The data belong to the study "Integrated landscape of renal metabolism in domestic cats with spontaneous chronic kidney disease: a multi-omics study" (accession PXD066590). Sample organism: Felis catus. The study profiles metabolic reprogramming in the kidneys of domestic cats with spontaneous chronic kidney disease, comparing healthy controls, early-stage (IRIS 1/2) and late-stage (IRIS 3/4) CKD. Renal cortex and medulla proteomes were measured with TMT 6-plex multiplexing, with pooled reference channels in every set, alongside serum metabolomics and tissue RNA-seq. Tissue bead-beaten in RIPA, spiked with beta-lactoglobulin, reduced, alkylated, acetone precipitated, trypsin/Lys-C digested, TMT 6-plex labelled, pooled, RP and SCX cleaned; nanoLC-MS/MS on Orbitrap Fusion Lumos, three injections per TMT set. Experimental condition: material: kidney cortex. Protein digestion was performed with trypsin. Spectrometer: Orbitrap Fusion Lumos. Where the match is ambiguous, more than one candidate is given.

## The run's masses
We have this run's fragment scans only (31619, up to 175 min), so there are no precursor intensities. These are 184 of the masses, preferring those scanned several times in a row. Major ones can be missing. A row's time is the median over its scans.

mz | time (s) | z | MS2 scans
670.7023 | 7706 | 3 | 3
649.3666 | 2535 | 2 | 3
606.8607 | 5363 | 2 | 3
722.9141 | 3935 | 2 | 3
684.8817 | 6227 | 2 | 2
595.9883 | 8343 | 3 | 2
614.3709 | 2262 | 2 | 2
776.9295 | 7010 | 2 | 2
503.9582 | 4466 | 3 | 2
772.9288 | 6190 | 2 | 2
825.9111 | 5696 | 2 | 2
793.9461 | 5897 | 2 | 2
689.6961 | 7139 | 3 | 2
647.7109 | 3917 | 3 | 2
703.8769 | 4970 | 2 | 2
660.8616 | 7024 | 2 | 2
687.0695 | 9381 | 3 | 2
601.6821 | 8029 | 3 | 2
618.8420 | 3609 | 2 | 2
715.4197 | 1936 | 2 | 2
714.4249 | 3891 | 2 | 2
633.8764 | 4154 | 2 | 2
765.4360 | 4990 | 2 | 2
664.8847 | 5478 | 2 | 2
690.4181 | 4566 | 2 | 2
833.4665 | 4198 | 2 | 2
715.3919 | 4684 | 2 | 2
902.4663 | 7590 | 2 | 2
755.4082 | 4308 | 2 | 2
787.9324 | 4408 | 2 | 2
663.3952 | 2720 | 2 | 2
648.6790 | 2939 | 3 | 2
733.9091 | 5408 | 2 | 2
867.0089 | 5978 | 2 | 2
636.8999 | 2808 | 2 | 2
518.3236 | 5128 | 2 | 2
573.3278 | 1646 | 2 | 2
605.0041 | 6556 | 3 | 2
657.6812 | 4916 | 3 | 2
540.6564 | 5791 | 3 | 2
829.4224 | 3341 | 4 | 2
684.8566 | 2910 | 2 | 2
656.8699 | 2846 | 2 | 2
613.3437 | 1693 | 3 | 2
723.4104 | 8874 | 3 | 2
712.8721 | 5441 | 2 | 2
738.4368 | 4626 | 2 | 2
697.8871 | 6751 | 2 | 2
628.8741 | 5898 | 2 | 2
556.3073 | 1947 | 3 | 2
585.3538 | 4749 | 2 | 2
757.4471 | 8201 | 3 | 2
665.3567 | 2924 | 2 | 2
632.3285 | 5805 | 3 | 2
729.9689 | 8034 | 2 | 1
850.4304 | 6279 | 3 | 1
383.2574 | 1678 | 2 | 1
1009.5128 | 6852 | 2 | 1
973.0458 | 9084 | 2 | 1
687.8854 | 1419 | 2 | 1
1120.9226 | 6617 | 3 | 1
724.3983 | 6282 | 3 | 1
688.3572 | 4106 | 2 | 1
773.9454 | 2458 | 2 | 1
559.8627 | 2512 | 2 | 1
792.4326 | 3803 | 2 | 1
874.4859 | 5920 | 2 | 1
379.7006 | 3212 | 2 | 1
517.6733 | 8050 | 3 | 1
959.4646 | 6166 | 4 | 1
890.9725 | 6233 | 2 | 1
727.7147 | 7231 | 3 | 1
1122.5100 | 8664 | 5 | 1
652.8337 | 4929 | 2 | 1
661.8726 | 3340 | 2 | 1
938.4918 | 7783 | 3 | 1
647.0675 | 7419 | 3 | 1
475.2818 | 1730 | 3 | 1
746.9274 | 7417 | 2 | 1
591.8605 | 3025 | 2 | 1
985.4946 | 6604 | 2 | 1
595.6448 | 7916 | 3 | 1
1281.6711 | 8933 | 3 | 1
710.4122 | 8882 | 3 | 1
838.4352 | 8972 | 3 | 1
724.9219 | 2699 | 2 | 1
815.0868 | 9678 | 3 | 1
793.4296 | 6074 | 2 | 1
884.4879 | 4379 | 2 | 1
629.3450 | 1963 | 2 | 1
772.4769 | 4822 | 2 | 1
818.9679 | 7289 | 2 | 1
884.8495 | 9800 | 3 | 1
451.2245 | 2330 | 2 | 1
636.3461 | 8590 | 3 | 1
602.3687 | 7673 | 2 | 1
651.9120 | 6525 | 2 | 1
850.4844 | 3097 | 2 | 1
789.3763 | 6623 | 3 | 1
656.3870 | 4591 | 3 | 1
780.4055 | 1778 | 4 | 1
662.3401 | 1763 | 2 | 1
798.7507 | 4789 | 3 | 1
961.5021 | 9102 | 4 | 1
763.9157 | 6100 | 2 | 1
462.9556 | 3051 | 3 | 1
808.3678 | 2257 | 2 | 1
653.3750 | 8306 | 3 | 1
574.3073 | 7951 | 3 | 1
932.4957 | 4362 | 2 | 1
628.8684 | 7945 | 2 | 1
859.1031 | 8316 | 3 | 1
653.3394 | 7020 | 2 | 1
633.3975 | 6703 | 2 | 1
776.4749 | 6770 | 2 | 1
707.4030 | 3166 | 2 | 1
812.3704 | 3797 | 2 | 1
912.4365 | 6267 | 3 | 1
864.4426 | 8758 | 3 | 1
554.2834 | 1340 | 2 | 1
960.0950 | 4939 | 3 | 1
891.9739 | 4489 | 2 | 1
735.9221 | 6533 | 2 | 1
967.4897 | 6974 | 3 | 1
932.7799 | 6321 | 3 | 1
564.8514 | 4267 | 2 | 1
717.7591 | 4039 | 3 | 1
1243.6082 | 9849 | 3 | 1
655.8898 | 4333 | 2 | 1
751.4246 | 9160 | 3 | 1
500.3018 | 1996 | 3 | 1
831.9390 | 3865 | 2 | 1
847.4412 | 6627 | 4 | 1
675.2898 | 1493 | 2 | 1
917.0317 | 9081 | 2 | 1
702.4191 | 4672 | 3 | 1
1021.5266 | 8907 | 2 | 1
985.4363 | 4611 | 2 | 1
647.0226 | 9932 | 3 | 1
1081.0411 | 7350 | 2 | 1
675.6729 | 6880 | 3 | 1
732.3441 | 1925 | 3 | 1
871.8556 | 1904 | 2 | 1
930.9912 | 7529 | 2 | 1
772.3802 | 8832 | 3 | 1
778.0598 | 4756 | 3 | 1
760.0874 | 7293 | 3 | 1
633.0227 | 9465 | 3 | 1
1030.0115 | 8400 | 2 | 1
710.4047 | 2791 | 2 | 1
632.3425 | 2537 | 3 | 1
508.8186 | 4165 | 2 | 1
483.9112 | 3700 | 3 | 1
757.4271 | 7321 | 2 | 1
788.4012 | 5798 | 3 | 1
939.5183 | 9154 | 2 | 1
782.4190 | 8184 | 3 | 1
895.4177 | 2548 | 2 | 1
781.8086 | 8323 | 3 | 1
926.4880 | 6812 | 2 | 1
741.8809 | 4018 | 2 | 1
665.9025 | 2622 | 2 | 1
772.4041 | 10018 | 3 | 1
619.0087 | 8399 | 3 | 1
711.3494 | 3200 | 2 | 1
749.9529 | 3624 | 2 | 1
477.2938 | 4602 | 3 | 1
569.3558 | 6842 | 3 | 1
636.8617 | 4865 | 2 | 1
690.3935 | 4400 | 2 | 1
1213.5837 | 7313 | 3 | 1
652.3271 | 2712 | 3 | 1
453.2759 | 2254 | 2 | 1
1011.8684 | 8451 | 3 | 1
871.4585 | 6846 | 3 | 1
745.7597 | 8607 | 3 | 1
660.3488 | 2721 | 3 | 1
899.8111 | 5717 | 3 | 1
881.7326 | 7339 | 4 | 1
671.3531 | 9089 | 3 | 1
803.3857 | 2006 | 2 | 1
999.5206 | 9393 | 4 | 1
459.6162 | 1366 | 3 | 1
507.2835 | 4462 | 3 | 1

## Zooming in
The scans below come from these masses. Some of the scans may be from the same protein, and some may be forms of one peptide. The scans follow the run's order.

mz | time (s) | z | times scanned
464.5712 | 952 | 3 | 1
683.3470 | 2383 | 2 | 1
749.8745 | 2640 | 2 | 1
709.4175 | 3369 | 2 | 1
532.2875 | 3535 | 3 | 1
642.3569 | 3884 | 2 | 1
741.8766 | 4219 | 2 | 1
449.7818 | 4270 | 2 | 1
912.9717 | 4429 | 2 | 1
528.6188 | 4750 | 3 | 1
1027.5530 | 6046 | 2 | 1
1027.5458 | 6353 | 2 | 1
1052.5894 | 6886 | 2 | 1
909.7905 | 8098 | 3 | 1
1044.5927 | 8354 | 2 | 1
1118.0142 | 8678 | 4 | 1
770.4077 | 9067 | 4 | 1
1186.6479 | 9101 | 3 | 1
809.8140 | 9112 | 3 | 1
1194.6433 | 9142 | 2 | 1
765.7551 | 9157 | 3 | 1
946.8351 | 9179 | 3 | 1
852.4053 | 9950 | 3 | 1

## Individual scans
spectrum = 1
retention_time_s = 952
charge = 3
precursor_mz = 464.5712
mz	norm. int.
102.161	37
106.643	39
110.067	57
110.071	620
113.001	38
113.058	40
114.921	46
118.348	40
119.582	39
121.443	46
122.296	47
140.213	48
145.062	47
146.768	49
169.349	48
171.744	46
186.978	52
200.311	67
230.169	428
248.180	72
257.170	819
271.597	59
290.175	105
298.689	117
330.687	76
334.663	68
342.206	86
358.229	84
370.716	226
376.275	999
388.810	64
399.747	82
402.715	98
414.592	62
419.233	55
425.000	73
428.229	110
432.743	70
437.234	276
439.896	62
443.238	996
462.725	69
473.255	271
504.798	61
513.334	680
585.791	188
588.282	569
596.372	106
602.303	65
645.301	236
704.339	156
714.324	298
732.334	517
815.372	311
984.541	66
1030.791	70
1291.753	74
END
Match: [TMT6plex]-QDDGSM[Oxidation]HK[TMT6plex]
Certainty: firm, 99%
Marked peaks: imm. H (110.071) | int GS (145.062) | tag ion (230.169) | y2++ (257.170) | y3-CH4SO++ (298.689) | y3++ (330.687) | b1 (358.229) | y5-CH4SO++ (370.716) | y1 (376.275) | y5++ (402.715) | p-CH4SO+++ (443.238) | b2 (473.255) | y2 (513.334) | b3 (588.282) | y3-CH4SO (596.372) | b4 (645.301) | a5 (704.339) | b5-H2O (714.324) | b5 (732.334) | b6-CH4SO (815.372)

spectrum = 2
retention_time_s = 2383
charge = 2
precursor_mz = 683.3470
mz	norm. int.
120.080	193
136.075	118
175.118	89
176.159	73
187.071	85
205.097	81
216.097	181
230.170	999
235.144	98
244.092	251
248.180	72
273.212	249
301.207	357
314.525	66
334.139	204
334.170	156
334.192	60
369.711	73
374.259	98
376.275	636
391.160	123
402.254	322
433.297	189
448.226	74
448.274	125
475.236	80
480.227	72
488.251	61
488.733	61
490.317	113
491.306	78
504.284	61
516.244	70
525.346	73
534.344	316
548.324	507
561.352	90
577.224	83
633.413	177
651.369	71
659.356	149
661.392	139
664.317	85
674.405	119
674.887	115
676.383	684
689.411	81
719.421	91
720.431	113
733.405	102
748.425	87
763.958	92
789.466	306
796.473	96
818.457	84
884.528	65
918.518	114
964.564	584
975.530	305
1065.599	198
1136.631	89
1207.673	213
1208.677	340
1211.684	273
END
Match: NEFGEIQGDK[TMT6plex]
Certainty: firm, 99%
Marked peaks: imm. F (120.080) | a2 (216.097) | tag ion (230.170) | b2 (244.092) | int EFG (334.139) | y1 (376.275) | b3 (391.160) | y2 (491.306) | y3 (548.324) | b5 (577.224) | y4-NH3 (659.356) | y4 (676.383) | y5 (789.466) | y7 (975.530)

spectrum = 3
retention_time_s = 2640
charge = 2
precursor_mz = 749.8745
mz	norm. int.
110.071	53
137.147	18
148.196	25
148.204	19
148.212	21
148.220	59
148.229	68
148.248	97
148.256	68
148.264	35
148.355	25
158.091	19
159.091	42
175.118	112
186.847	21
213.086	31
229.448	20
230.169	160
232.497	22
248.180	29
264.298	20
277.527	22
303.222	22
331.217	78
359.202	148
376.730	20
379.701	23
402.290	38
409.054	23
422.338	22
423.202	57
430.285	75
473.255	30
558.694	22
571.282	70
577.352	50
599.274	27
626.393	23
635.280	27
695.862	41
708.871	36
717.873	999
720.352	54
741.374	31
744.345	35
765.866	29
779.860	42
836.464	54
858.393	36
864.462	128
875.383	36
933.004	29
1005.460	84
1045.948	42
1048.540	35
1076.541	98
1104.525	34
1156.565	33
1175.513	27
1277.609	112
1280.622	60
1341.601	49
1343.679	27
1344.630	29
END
Match: [TMT6plex]-TVFGTEPDM[Oxidation]TR
Certainty: firm, 99%
Marked peaks: y1-NH3 (158.091) | y1 (175.118) | tag ion (230.169) | a1 (303.222) | b1 (331.217) | y3-CH4SO (359.202) | a2 (402.290) | y3 (423.202) | b2 (430.285) | y5-CH4SO (571.282) | b3 (577.352) | y5 (635.280) | p-CH4SO++ (717.873) | a6 (836.464) | y8-CH4SO (858.393) | b6 (864.462) | y9-CH4SO (1005.460) | b8 (1076.541) | y10-CH4SO (1104.525)

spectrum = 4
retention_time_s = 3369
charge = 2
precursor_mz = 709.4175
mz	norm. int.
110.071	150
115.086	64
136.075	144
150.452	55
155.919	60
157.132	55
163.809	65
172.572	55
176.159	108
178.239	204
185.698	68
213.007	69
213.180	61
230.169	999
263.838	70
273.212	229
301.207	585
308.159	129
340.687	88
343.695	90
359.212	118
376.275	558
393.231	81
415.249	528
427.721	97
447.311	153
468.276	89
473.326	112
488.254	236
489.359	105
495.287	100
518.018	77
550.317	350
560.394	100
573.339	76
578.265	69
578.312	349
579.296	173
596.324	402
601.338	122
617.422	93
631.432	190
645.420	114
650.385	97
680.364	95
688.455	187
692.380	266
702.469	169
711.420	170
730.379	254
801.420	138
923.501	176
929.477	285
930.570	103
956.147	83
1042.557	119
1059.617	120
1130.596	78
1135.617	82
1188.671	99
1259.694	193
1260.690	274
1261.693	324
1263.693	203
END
Match: [TMT6plex]-EEIEAQIK[TMT6plex]
Certainty: firm, 98%
Marked peaks: tag ion (230.169) | b1 (359.212) | y1 (376.275) | b2 (488.254) | y2 (489.359) | a3 (573.339) | b3 (601.338) | y3 (617.422) | y4 (688.455) | b4 (730.379) | b5 (801.420) | b6 (929.477) | y6 (930.570) | b7 (1042.557) | y7 (1059.617)

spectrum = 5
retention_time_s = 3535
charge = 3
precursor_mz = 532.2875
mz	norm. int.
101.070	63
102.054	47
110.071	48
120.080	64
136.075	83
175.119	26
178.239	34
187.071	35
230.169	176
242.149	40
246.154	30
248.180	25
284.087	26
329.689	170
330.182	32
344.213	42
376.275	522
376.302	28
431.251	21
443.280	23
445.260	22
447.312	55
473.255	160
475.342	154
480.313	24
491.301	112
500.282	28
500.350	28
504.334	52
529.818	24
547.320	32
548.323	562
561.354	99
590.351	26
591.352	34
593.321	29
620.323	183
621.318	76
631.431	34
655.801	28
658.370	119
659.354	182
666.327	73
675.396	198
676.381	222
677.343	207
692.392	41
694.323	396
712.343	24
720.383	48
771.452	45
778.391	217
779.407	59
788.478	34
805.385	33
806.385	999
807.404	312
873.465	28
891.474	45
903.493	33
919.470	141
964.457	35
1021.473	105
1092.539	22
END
Relative to scan 2, the neutral mass is about 229.16 Da heavier. Shared peaks include that scan's y1, y2, y3 and y4. Moved by the same mass: that scan's b2 to 473.255, b3 to 620.323, b5 to 806.385.
Match: [TMT6plex]-NEFGEIQGDK[TMT6plex]
Certainty: firm, 99%
Marked peaks: imm. Q (101.070) | imm. E (102.054) | imm. F (120.080) | int GE (187.071) | tag ion (230.169) | int IQ (242.149) | y2++ (246.154) | y4-H2O++ (329.689) | y4-NH3++ (330.182) | b1 (344.213) | y1 (376.275) | a2 (445.260) | b2 (473.255) | y2 (491.301) | y3 (548.323) | b3 (620.323) | y4-H2O (658.370) | y4-NH3 (659.354) | y4 (676.381) | b4 (677.343) | y5-H2O (771.452) | a5 (778.391) | b5 (806.385) | a6 (891.474) | b6 (919.470)

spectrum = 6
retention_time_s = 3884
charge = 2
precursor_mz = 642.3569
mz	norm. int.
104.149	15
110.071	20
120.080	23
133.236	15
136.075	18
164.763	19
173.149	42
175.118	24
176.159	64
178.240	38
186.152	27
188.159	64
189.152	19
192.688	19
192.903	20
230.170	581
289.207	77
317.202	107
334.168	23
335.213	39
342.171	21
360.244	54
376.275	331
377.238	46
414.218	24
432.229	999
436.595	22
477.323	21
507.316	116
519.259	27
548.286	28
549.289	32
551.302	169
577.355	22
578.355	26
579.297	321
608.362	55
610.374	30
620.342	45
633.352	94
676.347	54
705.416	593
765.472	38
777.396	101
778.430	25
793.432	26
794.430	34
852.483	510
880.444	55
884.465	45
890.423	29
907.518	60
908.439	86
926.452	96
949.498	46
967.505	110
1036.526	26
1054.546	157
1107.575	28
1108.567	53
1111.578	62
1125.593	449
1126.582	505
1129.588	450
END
Match: [TMT6plex]-SDFPTMK[TMT6plex]
Certainty: firm, 99%
Marked peaks: imm. F (120.080) | tag ion (230.170) | a1 (289.207) | b1 (317.202) | y1 (376.275) | b2-H2O (414.218) | b2 (432.229) | y2 (507.316) | a3 (551.302) | b3 (579.297) | y3 (608.362) | p-H2O++ (633.352) | b4 (676.347) | y4 (705.416) | b5 (777.396) | y5 (852.483) | a6 (880.444) | b6-H2O (890.423) | b6 (908.439) | y6-H2O (949.498) | y6 (967.505)

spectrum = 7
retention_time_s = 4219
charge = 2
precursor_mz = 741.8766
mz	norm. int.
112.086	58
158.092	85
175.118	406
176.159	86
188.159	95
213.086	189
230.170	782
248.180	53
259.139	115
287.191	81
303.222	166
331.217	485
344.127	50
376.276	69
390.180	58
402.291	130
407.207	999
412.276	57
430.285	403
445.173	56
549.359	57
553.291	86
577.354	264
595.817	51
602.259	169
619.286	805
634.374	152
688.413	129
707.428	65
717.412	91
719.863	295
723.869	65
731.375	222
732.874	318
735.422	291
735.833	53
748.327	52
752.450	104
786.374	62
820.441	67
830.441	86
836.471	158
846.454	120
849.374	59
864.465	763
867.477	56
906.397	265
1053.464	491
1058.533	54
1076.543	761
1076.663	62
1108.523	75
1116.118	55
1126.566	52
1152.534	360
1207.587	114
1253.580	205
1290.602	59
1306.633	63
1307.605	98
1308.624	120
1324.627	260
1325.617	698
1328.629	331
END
Compared with scan 3, the neutral mass is about 16.00 Da lighter. Recurring here: scan 3's b1, b2, b3, b6, b8 and y1. Moved by the same mass: scan 3's y3 to 407.207, y5 to 619.286.
Match: [TMT6plex]-TVFGTEPDMTR
Certainty: firm, 99%
Marked peaks: imm. R-NH3 (112.086) | y1-NH3 (158.092) | y1 (175.118) | int PD (213.086) | tag ion (230.170) | y2-NH3 (259.139) | a1 (303.222) | b1 (331.217) | int PDM (344.127) | y3-NH3 (390.180) | a2 (402.291) | y3 (407.207) | b2-H2O (412.276) | b2 (430.285) | int PDMT (445.173) | a3 (549.359) | b3 (577.354) | y5-NH3 (602.259) | y5 (619.286) | b4 (634.374) | a5 (707.428) | b5-H2O (717.412) | p-H2O++ (732.874) | b5 (735.422) | y6 (748.327) | a6 (836.471) | b6-H2O (846.454) | y7 (849.374) | b6 (864.465) | y8 (906.397) | y9 (1053.464) | b8-H2O (1058.533) | b8 (1076.543) | y10 (1152.534) | b9 (1207.587) | b10 (1308.624)

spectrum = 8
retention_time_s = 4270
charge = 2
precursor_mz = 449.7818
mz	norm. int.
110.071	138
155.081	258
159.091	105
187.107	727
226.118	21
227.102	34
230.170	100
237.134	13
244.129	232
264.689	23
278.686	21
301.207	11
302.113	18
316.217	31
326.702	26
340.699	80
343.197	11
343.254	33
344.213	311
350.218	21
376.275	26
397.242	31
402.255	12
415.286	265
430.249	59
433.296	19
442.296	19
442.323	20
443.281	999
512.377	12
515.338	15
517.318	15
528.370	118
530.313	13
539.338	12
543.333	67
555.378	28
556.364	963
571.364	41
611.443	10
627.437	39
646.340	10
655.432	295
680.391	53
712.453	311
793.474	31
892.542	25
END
Match: [TMT6plex]-NVIVGPA
Certainty: good, 95%
Marked peaks: int GP (155.081) | y2 (187.107) | y3-H2O (226.118) | tag ion (230.170) | y3 (244.129) | a1 (316.217) | y4 (343.197) | b1 (344.213) | a2 (415.286) | b2 (443.281) | a3 (528.370) | b3-NH3 (539.338) | b3 (556.364) | a4 (627.437) | b4 (655.432) | b5 (712.453)

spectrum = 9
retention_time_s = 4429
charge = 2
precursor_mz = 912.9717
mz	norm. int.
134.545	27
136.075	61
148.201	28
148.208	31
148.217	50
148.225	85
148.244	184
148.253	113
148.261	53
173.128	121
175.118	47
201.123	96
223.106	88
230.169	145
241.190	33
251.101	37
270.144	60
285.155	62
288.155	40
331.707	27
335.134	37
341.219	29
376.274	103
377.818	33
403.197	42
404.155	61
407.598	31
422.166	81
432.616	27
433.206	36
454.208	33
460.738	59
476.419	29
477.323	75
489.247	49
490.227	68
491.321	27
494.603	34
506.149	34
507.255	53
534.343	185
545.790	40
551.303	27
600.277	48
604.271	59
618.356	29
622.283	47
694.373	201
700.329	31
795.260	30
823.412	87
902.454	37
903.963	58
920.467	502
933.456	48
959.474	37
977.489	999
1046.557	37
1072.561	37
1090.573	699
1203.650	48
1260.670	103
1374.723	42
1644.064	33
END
Match: TVSYNGILGPEC[Carbamidomethyl]GTK[TMT6plex]
Certainty: firm, 99%
Marked peaks: imm. Y (136.075) | a2 (173.128) | b2 (201.123) | int SY-CO (223.106) | tag ion (230.169) | int SY (251.101) | b3-H2O (270.144) | int NGI (285.155) | b3 (288.155) | int YNG (335.134) | int GILG (341.219) | y1 (376.274) | int SYNG (422.166) | b4-H2O (433.206) | y2 (477.323) | y7++ (489.247) | y3 (534.343) | y8++ (545.790) | b6-H2O (604.271) | b6 (622.283) | y4 (694.373) | y5 (823.412) | y6-H2O (902.454) | p-H2O++ (903.963) | y6 (920.467) | y7-H2O (959.474) | y7 (977.489) | y8-H2O (1072.561) | y8 (1090.573) | y9 (1203.650) | y10 (1260.670) | y11 (1374.723)

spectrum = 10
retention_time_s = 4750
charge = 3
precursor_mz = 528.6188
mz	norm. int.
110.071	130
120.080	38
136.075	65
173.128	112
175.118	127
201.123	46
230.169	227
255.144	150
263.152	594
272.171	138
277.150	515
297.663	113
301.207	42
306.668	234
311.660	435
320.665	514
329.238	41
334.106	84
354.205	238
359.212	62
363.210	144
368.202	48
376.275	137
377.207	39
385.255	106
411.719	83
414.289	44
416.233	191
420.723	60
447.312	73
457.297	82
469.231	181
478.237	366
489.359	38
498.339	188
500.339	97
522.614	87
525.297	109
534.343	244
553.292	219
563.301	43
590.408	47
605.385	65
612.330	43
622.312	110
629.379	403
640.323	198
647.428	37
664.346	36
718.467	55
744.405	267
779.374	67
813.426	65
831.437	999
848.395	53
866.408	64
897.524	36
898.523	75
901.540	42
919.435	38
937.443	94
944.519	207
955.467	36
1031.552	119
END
Match: [TMT6plex]-EGHSISDMLLPR
Certainty: firm, 99%
Marked peaks: imm. H (110.071) | int SI-CO (173.128) | y1 (175.118) | int SI (201.123) | tag ion (230.169) | y2-NH3 (255.144) | y2 (272.171) | b3++ (277.150) | b4-H2O++ (311.660) | b4++ (320.665) | int SDM (334.106) | b1 (359.212) | b5-H2O++ (368.202) | b5++ (377.207) | y3 (385.255) | b6-H2O++ (411.719) | b2 (416.233) | b6++ (420.723) | b7-H2O++ (469.231) | b7++ (478.237) | y4 (498.339) | p-H2O+++ (522.614) | a3 (525.297) | b3 (553.292) | a4 (612.330) | b4-H2O (622.312) | y5 (629.379) | b4 (640.323) | y6 (744.405) | y7-H2O (813.426) | y7 (831.437) | y8 (944.519) | b7 (955.467) | y9 (1031.552)

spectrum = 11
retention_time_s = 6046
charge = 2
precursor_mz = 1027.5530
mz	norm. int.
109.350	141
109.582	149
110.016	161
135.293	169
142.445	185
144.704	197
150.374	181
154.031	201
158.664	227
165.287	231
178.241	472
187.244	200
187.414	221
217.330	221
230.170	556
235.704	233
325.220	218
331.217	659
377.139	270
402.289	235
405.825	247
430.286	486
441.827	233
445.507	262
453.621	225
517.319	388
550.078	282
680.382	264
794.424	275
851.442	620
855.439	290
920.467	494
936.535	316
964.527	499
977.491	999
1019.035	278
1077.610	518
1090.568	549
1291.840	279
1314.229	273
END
Compared with scan 9, this peptide measures about 229.16 Da heavier. The peaks in common include scan 9's y6, y7 and y8. Moved by the same mass: scan 9's b2 to 430.286, b3 to 517.319, b6 to 851.442.
Match: [TMT6plex]-TVSYNGILGPEC[Carbamidomethyl]GTK[TMT6plex]
Certainty: firm, 99%
Marked peaks: tag ion (230.170) | b1 (331.217) | a2 (402.289) | b2 (430.286) | b3 (517.319) | b4 (680.382) | b5 (794.424) | b6 (851.442) | y6 (920.467) | a7 (936.535) | b7 (964.527) | y7 (977.491) | p-NH3++ (1019.035) | b8 (1077.610) | y8 (1090.568)

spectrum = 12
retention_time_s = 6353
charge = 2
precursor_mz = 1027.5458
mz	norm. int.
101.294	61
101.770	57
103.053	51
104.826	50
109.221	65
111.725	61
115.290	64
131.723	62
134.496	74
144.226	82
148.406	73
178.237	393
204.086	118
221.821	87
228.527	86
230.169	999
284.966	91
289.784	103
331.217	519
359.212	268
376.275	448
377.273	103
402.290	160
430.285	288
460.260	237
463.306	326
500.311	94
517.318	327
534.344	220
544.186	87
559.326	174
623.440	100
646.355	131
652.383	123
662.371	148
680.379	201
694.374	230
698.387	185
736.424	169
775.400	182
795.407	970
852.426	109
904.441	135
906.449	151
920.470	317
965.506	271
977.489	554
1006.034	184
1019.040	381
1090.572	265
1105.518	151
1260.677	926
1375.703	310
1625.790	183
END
Same precursor as scan 11, but 5 min later. Recurring here: that scan's b1, b2, b3, b4, y6, y7 and y8.
Match: [TMT6plex]-TVSYNGILGPEC[Carbamidomethyl]GTK[TMT6plex]
Certainty: good, 90%
Marked peaks: tag ion (230.169) | b1 (331.217) | y1 (376.275) | a2 (402.290) | b2 (430.285) | b3 (517.318) | y3 (534.344) | a4 (652.383) | b4-H2O (662.371) | b4 (680.379) | y4 (694.374) | y6 (920.470) | y7 (977.489) | p-NH3++ (1019.040) | y8 (1090.572) | y10 (1260.677)

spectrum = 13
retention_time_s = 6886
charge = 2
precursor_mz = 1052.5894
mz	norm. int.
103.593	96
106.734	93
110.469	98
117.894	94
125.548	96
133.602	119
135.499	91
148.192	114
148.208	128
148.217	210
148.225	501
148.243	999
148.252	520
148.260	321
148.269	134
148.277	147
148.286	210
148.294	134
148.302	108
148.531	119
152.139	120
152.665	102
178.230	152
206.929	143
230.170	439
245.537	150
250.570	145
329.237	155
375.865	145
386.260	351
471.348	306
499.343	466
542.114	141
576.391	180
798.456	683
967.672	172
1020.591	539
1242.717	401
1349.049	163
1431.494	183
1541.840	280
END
Match: [TMT6plex]-VGIPSDPSASM[Oxidation]GALISK[TMT6plex]
Certainty: good, 90%
Marked peaks: tag ion (230.170) | b1 (329.237) | b2 (386.260) | a3 (471.348) | b3 (499.343) | y3 (576.391) | b6 (798.456) | p-CH4SO++ (1020.591) | y11-CH4SO (1242.717) | y14-CH4SO (1541.840)

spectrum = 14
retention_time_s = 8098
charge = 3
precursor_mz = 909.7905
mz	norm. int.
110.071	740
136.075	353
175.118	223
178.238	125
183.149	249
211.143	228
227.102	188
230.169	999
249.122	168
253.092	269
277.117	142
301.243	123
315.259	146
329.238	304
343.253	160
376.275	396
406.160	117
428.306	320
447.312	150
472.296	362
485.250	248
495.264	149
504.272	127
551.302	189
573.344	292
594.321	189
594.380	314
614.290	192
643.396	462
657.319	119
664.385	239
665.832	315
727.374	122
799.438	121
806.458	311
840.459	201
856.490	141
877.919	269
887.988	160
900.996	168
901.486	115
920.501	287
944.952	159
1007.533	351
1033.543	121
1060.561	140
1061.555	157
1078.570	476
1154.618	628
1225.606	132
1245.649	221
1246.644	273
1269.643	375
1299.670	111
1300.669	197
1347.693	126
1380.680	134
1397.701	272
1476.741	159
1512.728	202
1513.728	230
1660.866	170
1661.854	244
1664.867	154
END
Match: [TMT6plex]-VVTNYNSAHDQN[Deamidated]SNLLIEYFR
Certainty: firm, 98%
Marked peaks: imm. H (110.071) | imm. Y (136.075) | y1 (175.118) | tag ion (230.169) | int HD (253.092) | a1 (301.243) | b1 (329.238) | b2 (428.306) | y3 (485.250) | y4 (614.290) | b4 (643.396) | b10-NH3++ (657.319) | b10++ (665.832) | y5 (727.374) | b5 (806.458) | y6 (840.459) | b6 (920.501) | b7 (1007.533) | b8-H2O (1060.561) | b8-H2O isotope (1061.555) | b8 (1078.570) | y9 (1154.618) | y10 (1269.643) | y11-NH3 (1380.680) | y11 (1397.701) | y12 (1512.728) | y12 isotope (1513.728)

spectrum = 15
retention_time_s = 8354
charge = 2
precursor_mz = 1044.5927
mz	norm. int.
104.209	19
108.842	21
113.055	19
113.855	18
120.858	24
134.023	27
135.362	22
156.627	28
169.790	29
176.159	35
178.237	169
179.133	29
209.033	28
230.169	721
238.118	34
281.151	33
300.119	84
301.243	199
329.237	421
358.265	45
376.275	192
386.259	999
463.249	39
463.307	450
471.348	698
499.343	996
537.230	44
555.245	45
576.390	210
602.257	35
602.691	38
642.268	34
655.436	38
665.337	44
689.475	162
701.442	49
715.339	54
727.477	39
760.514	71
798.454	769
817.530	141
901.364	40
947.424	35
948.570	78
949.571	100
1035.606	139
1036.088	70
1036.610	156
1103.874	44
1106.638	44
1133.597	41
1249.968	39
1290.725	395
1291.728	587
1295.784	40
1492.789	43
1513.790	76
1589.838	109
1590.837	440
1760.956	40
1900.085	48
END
Relative to scan 13, this peptide measures about 15.99 Da lighter. Recurring here: that scan's b1, b2, b3, b6 and y3.
Match: [TMT6plex]-VGIPSDPSASMGALISK[TMT6plex]
Certainty: firm, 99%
Marked peaks: tag ion (230.169) | int PSD (300.119) | a1 (301.243) | b1 (329.237) | a2 (358.265) | y1 (376.275) | b2 (386.259) | y2 (463.307) | a3 (471.348) | b3 (499.343) | y3 (576.390) | y4 (689.475) | y5 (760.514) | b6 (798.454) | y6 (817.530) | y7 (948.570) | y8 (1035.606) | y8 isotope (1036.610) | y9 (1106.638) | y11 (1290.725) | y11 isotope (1291.728) | y13 (1492.789) | y14 (1589.838)

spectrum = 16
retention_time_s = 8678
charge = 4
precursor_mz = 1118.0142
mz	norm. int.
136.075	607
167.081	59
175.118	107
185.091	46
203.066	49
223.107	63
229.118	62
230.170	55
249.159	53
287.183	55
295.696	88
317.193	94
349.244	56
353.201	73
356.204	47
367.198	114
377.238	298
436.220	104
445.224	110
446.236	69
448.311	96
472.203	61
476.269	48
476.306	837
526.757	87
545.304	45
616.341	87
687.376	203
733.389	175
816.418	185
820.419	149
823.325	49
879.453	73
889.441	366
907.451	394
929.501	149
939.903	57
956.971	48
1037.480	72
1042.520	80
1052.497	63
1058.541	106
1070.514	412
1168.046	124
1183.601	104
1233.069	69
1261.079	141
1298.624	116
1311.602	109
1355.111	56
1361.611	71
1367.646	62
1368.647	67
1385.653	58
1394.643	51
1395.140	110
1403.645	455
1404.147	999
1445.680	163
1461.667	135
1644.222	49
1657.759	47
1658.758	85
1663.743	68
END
Match: [TMT6plex]-FVPC[Carbamidomethyl]SSYIDSYDPSTGEVYC[Carbamidomethyl]RVPDSGNEEIEAAVEAAR
Certainty: firm, 99%
Marked peaks: imm. Y (136.075) | int PS-H2O (167.081) | y1 (175.118) | int PS (185.091) | int DS (203.066) | int ID (229.118) | tag ion (230.170) | y3 (317.193) | a1 (349.244) | b1 (377.238) | y4 (446.236) | a2 (448.311) | int PSTGE (472.203) | b2 (476.306) | y5 (545.304) | y6 (616.341) | y7 (687.376) | b4 (733.389) | y8 (816.418) | b5 (820.419) | a6 (879.453) | b6-H2O (889.441) | b6 (907.451) | y9 (929.501) | y18++ (956.971) | a7 (1042.520) | b7-H2O (1052.497) | y10 (1058.541) | b7 (1070.514) | y21++ (1168.046) | b8 (1183.601) | y23++ (1261.079) | b9 (1298.624) | y24++ (1311.602) | y25++ (1355.111) | b10-H2O (1367.646) | b10-H2O isotope (1368.647) | b10 (1385.653) | y26-H2O++ (1394.643) | y26-NH3++ (1395.140) | y26++ (1403.645) | y26++ isotope (1404.147) | y14 (1445.680) | y16 (1657.759) | y16 isotope (1658.758) | b12 (1663.743)

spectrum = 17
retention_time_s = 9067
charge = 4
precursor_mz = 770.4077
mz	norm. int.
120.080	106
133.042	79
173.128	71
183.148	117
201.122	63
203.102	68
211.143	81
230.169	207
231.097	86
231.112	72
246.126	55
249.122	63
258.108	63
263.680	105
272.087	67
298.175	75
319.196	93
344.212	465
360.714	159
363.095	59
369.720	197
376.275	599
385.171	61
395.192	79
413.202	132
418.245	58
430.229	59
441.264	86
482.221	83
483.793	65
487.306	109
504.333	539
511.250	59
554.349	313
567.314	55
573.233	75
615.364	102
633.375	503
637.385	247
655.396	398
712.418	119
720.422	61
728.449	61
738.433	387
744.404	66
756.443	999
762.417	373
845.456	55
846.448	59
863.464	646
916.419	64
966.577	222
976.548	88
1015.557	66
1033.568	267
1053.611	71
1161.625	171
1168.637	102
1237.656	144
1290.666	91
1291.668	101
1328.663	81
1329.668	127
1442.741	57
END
Match: [TMT6plex]-NPLTTPLSDC[Carbamidomethyl]IFTVEGAGLTEEQK[TMT6plex]
Certainty: firm, 99%
Marked peaks: imm. F (120.080) | imm. C(cam) (133.042) | int LS-CO (173.128) | int PL-CO (183.148) | int LS (201.122) | int TT (203.102) | int PL (211.143) | tag ion (230.169) | int TE (231.097) | int FT-H2O (231.112) | int FT (249.122) | int EQ (258.108) | int PLS (298.175) | b1 (344.212) | int SDC[Carbamidomethyl] (363.095) | y1 (376.275) | int PLSD (413.202) | b2 (441.264) | y2-NH3 (487.306) | y2 (504.333) | b3 (554.349) | int PLSDC[Carbamidomethyl] (573.233) | y3-H2O (615.364) | y3 (633.375) | b4-H2O (637.385) | b4 (655.396) | a5 (728.449) | b5-H2O (738.433) | y4-H2O (744.404) | b5 (756.443) | y4 (762.417) | y5-H2O (845.456) | y5 (863.464) | b7 (966.577) | y6 (976.548) | y7-H2O (1015.557) | y7 (1033.568) | b8 (1053.611) | y9 (1161.625) | b9 (1168.637) | y10 (1290.666) | y10 isotope (1291.668) | b10 (1328.663) | b10 isotope (1329.668)

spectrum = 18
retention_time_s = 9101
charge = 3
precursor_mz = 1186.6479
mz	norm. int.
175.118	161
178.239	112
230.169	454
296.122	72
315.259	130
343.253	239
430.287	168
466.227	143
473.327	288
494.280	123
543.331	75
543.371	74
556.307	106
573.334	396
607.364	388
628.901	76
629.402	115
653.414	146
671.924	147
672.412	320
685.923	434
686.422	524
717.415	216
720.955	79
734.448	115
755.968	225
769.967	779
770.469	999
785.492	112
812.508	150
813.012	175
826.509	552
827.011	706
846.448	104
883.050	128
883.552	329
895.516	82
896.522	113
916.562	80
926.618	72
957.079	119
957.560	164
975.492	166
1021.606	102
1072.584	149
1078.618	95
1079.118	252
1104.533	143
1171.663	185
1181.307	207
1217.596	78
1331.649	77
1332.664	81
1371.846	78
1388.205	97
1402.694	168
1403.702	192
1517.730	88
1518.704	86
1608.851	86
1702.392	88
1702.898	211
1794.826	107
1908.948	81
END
Match: [TMT6plex]-LSLELGGK[TMT6plex]NPAIIFEDANLEEC[Carbamidomethyl]IPTTVR
Certainty: firm, 99%
Marked peaks: y1 (175.118) | tag ion (230.169) | a1 (315.259) | b1 (343.253) | b2 (430.287) | b3 (543.371) | y5-NH3 (556.307) | y5 (573.334) | b8++ (628.901) | b8++ isotope (629.402) | b4 (672.412) | b9++ (685.923) | y6 (686.422) | b10++ (734.448) | b11++ (769.967) | b11++ isotope (770.469) | b5 (785.492) | b12++ (826.509) | b12++ isotope (827.011) | y7 (846.448) | b13++ (883.050) | y8 (975.492) | b16++ (1078.618) | y9 (1104.533) | y11 (1331.649) | y11 isotope (1332.664) | y12 (1402.694) | y12 isotope (1403.702) | y13 (1517.730)

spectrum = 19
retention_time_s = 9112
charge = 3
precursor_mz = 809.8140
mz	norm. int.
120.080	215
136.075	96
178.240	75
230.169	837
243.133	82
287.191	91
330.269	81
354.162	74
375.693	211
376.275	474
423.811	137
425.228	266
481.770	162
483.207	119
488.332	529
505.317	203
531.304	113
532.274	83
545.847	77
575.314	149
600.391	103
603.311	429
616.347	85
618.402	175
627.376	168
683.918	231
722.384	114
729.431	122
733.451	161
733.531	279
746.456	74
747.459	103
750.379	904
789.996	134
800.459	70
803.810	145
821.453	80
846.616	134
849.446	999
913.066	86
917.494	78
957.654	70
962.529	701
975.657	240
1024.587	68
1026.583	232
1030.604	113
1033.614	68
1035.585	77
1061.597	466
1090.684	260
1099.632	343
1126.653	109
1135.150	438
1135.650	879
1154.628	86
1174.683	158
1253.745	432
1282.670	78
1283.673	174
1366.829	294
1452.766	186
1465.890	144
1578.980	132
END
Match: [TMT6plex]-GMGGAFVLVLYDELK[TMT6plex]K[TMT6plex]
Certainty: tentative, 50%
Lower-ranked matches: [TMT6plex]-GMGGAFVLVLYDEIK[TMT6plex]K[TMT6plex] - tentative, 50%
Marked peaks (best match): imm. F (120.080) | imm. Y (136.075) | tag ion (230.169) | int EL (243.133) | b1 (287.191) | y1 (376.275) | y3++ (423.811) | y4++ (488.332) | b4 (532.274) | y5++ (545.847) | a5 (575.314) | int ELK[TMT6plex] (600.391) | b5 (603.311) | y6++ (627.376) | y7++ (683.918) | a6 (722.384) | y8++ (733.451) | y2 (733.531) | b6 (750.379) | y9++ (789.996) | p-H2O+++ (803.810) | a7 (821.453) | y3 (846.616) | b7 (849.446) | y11++ (913.066) | y4-H2O (957.654) | b8 (962.529) | y4 (975.657) | b15++ (1026.583) | b9 (1061.597) | y5 (1090.684) | b10 (1174.683) | y6 (1253.745) | y7 (1366.829) | b12 (1452.766) | y8 (1465.890) | y9 (1578.980)

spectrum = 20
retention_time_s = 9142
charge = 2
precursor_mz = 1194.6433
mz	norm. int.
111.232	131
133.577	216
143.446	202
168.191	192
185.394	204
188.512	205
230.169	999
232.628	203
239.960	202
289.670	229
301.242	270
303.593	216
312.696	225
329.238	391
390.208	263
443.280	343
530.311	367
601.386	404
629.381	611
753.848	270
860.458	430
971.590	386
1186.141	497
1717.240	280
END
Match: [TMT6plex]-VNSVSSGLAEEDLEILLQSR
Certainty: good, 90%
Marked peaks: tag ion (230.169) | a1 (301.242) | b1 (329.238) | y3 (390.208) | b2 (443.280) | b3 (530.311) | a4 (601.386) | b4 (629.381) | b7 (860.458) | y8 (971.590)

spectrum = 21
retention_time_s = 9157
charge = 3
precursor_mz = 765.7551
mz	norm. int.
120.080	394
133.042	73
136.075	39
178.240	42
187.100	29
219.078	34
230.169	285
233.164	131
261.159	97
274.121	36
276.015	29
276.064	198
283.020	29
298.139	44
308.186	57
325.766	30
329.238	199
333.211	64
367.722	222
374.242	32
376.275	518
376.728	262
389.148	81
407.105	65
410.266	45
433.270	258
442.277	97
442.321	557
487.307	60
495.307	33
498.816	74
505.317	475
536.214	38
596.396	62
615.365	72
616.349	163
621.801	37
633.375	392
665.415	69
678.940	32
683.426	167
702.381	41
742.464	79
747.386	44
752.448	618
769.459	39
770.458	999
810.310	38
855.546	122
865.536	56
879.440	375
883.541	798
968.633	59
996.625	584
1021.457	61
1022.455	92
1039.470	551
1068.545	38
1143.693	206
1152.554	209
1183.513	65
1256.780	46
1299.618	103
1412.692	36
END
Match: [TMT6plex]-VLPGSSILFLC[Carbamidomethyl]DMQEK[TMT6plex]
Certainty: firm, 99%
Marked peaks: imm. F (120.080) | imm. C(cam) (133.042) | tag ion (230.169) | int LF-CO (233.164) | int LF (261.159) | int LC[Carbamidomethyl] (274.121) | int C[Carbamidomethyl]D (276.064) | y3-H2O++ (308.186) | b1 (329.238) | int ILF (374.242) | y1 (376.275) | int LC[Carbamidomethyl]D (389.148) | int C[Carbamidomethyl]DM (407.105) | b2 (442.321) | y2-H2O (487.307) | y2 (505.317) | int FLC[Carbamidomethyl]D (536.214) | b4 (596.396) | y3-H2O (615.365) | y3-NH3 (616.349) | y3 (633.375) | b5-H2O (665.415) | b5 (683.426) | a6 (742.464) | y4-NH3 (747.386) | b6-H2O (752.448) | b6 (770.458) | a7 (855.546) | b7-H2O (865.536) | y5 (879.440) | b7 (883.541) | a8 (968.633) | b8 (996.625) | y6-H2O (1021.457) | y6 (1039.470) | b9 (1143.693) | y7 (1152.554) | b10 (1256.780) | y8 (1299.618)

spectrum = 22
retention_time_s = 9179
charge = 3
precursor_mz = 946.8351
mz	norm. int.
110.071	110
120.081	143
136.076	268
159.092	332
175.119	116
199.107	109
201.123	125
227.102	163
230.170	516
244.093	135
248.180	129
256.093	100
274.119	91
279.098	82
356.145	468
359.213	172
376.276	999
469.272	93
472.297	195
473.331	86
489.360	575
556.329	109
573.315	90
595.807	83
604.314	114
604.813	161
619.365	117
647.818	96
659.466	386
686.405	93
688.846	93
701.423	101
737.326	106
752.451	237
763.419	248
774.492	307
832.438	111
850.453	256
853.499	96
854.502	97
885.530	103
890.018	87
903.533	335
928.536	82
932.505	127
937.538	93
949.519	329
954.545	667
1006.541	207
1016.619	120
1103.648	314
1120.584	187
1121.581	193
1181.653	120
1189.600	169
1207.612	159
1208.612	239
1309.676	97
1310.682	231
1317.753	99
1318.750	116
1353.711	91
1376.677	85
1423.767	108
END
Match: [TMT6plex]-EIFGSSVGNSWQDVSLEDGLLK[TMT6plex]
Certainty: firm, 99%
Marked peaks: imm. F (120.081) | imm. W (159.092) | int SL (201.123) | tag ion (230.170) | int QD (244.093) | int SW (274.119) | b1 (359.213) | y1 (376.276) | b2 (472.297) | y2 (489.360) | b3 (619.365) | y4 (659.466) | b5 (763.419) | y5 (774.492) | b6-H2O (832.438) | b6 (850.453) | y6-H2O (885.530) | y6 (903.533) | b7 (949.519) | b8 (1006.541) | y7 (1016.619) | y8 (1103.648) | b9 (1120.584) | b9 isotope (1121.581) | b10-H2O (1189.600) | b10 (1207.612) | y10 (1317.753) | y10 isotope (1318.750) | b11-NH3 (1376.677)

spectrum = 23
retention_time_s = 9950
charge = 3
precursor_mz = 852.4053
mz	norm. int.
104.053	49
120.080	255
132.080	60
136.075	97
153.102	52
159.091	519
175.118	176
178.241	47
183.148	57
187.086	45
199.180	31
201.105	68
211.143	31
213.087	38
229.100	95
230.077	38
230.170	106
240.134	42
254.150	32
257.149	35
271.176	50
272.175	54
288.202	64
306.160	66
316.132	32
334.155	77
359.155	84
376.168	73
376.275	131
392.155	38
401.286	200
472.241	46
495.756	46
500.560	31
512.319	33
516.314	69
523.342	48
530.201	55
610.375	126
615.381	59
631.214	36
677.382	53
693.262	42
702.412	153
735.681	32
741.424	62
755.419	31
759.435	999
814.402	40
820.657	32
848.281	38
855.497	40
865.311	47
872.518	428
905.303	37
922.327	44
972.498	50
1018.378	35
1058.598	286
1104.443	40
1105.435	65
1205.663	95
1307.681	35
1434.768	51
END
Match: WDNNYGDGISPMFWIGSVDILR
Certainty: firm, 99%
Marked peaks: imm. M (104.053) | imm. F (120.080) | imm. Y (136.075) | imm. W (159.091) | y1 (175.118) | int PM-CO (201.105) | int PM (229.100) | int DN (230.077) | y2-NH3 (271.176) | y2 (288.202) | int FW-CO (306.160) | int SPM (316.132) | int FW (334.155) | int GSVD (359.155) | int PMF (376.168) | int NNY (392.155) | y3 (401.286) | y4 (516.314) | b4 (530.201) | y5 (615.381) | b5 (693.262) | y6 (702.412) | y7-H2O (741.424) | y7 (759.435) | b7-NH3 (848.281) | y8-NH3 (855.497) | b7 (865.311) | y8 (872.518) | b8-NH3 (905.303) | b8 (922.327) | y9 (1058.598) | b10-H2O (1104.443) | y10 (1205.663)

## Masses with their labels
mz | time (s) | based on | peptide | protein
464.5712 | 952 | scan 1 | [TMT6plex]-QDDGSM[Oxidation]HK[TMT6plex] | TGM2
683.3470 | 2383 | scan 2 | NEFGEIQGDK[TMT6plex] | TGM2
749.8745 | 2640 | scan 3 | [TMT6plex]-TVFGTEPDM[Oxidation]TR | CNDP1
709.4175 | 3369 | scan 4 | [TMT6plex]-EEIEAQIK[TMT6plex] | 26S proteasome non-ATPase regulatory subunit 9 (A0ABI7Z3T4)
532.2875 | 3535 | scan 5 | [TMT6plex]-NEFGEIQGDK[TMT6plex] | TGM2
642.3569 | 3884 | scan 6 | [TMT6plex]-SDFPTMK[TMT6plex] | GLO1
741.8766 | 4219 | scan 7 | [TMT6plex]-TVFGTEPDMTR | CNDP1
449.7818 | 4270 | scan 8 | [TMT6plex]-NVIVGPA | TGM2
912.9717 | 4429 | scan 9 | TVSYNGILGPEC[Carbamidomethyl]GTK[TMT6plex] | TGM2
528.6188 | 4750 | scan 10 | [TMT6plex]-EGHSISDMLLPR | AMN
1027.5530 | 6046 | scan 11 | [TMT6plex]-TVSYNGILGPEC[Carbamidomethyl]GTK[TMT6plex] | TGM2
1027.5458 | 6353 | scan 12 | [TMT6plex]-TVSYNGILGPEC[Carbamidomethyl]GTK[TMT6plex] | TGM2
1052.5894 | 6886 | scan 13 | [TMT6plex]-VGIPSDPSASM[Oxidation]GALISK[TMT6plex] | ALDH8A1
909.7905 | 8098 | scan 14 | [TMT6plex]-VVTNYNSAHDQN[Deamidated]SNLLIEYFR | TGM2
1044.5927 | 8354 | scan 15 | [TMT6plex]-VGIPSDPSASMGALISK[TMT6plex] | ALDH8A1
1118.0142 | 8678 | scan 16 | [TMT6plex]-FVPC[Carbamidomethyl]SSYIDSYDPSTGEVYC[Carbamidomethyl]RVPDSGNEEIEAAVEAAR | ALDH8A1
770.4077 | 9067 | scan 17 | [TMT6plex]-NPLTTPLSDC[Carbamidomethyl]IFTVEGAGLTEEQK[TMT6plex] | TGM2
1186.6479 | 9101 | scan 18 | [TMT6plex]-LSLELGGK[TMT6plex]NPAIIFEDANLEEC[Carbamidomethyl]IPTTVR | ALDH8A1
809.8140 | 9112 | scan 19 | [TMT6plex]-GMGGAFVLVLYDELK[TMT6plex]K[TMT6plex] (I or L uncertain) | ADP/ATP translocase (A0ABI7VVB3)
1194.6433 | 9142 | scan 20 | [TMT6plex]-VNSVSSGLAEEDLEILLQSR | CLYBL
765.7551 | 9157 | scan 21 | [TMT6plex]-VLPGSSILFLC[Carbamidomethyl]DMQEK[TMT6plex] | Isochorismatase domain containing 2 (A0ABI7ZZQ1)
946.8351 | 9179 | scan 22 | [TMT6plex]-EIFGSSVGNSWQDVSLEDGLLK[TMT6plex] | MRPL50
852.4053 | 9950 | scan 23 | WDNNYGDGISPMFWIGSVDILR | TGM2

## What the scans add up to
- Scans 1, 2, 5, 8, 9, 11, 12, 14, 17 and 23: 7 peptides of Protein-glutamine gamma-glutamyltransferase 2 (TGM2, A0ABI7XZM1). These scans cover residues 344-365, 400-430, 510-517, 616-630, 714-737 and 784-790 of its 790 residues.
- Scans 13, 15, 16 and 18: 3 peptides of Aldehyde dehydrogenase domain-containing protein (ALDH8A1, A0ABI7X8L8). These scans cover residues 49-86, 281-308 and 347-363 of its 518 residues.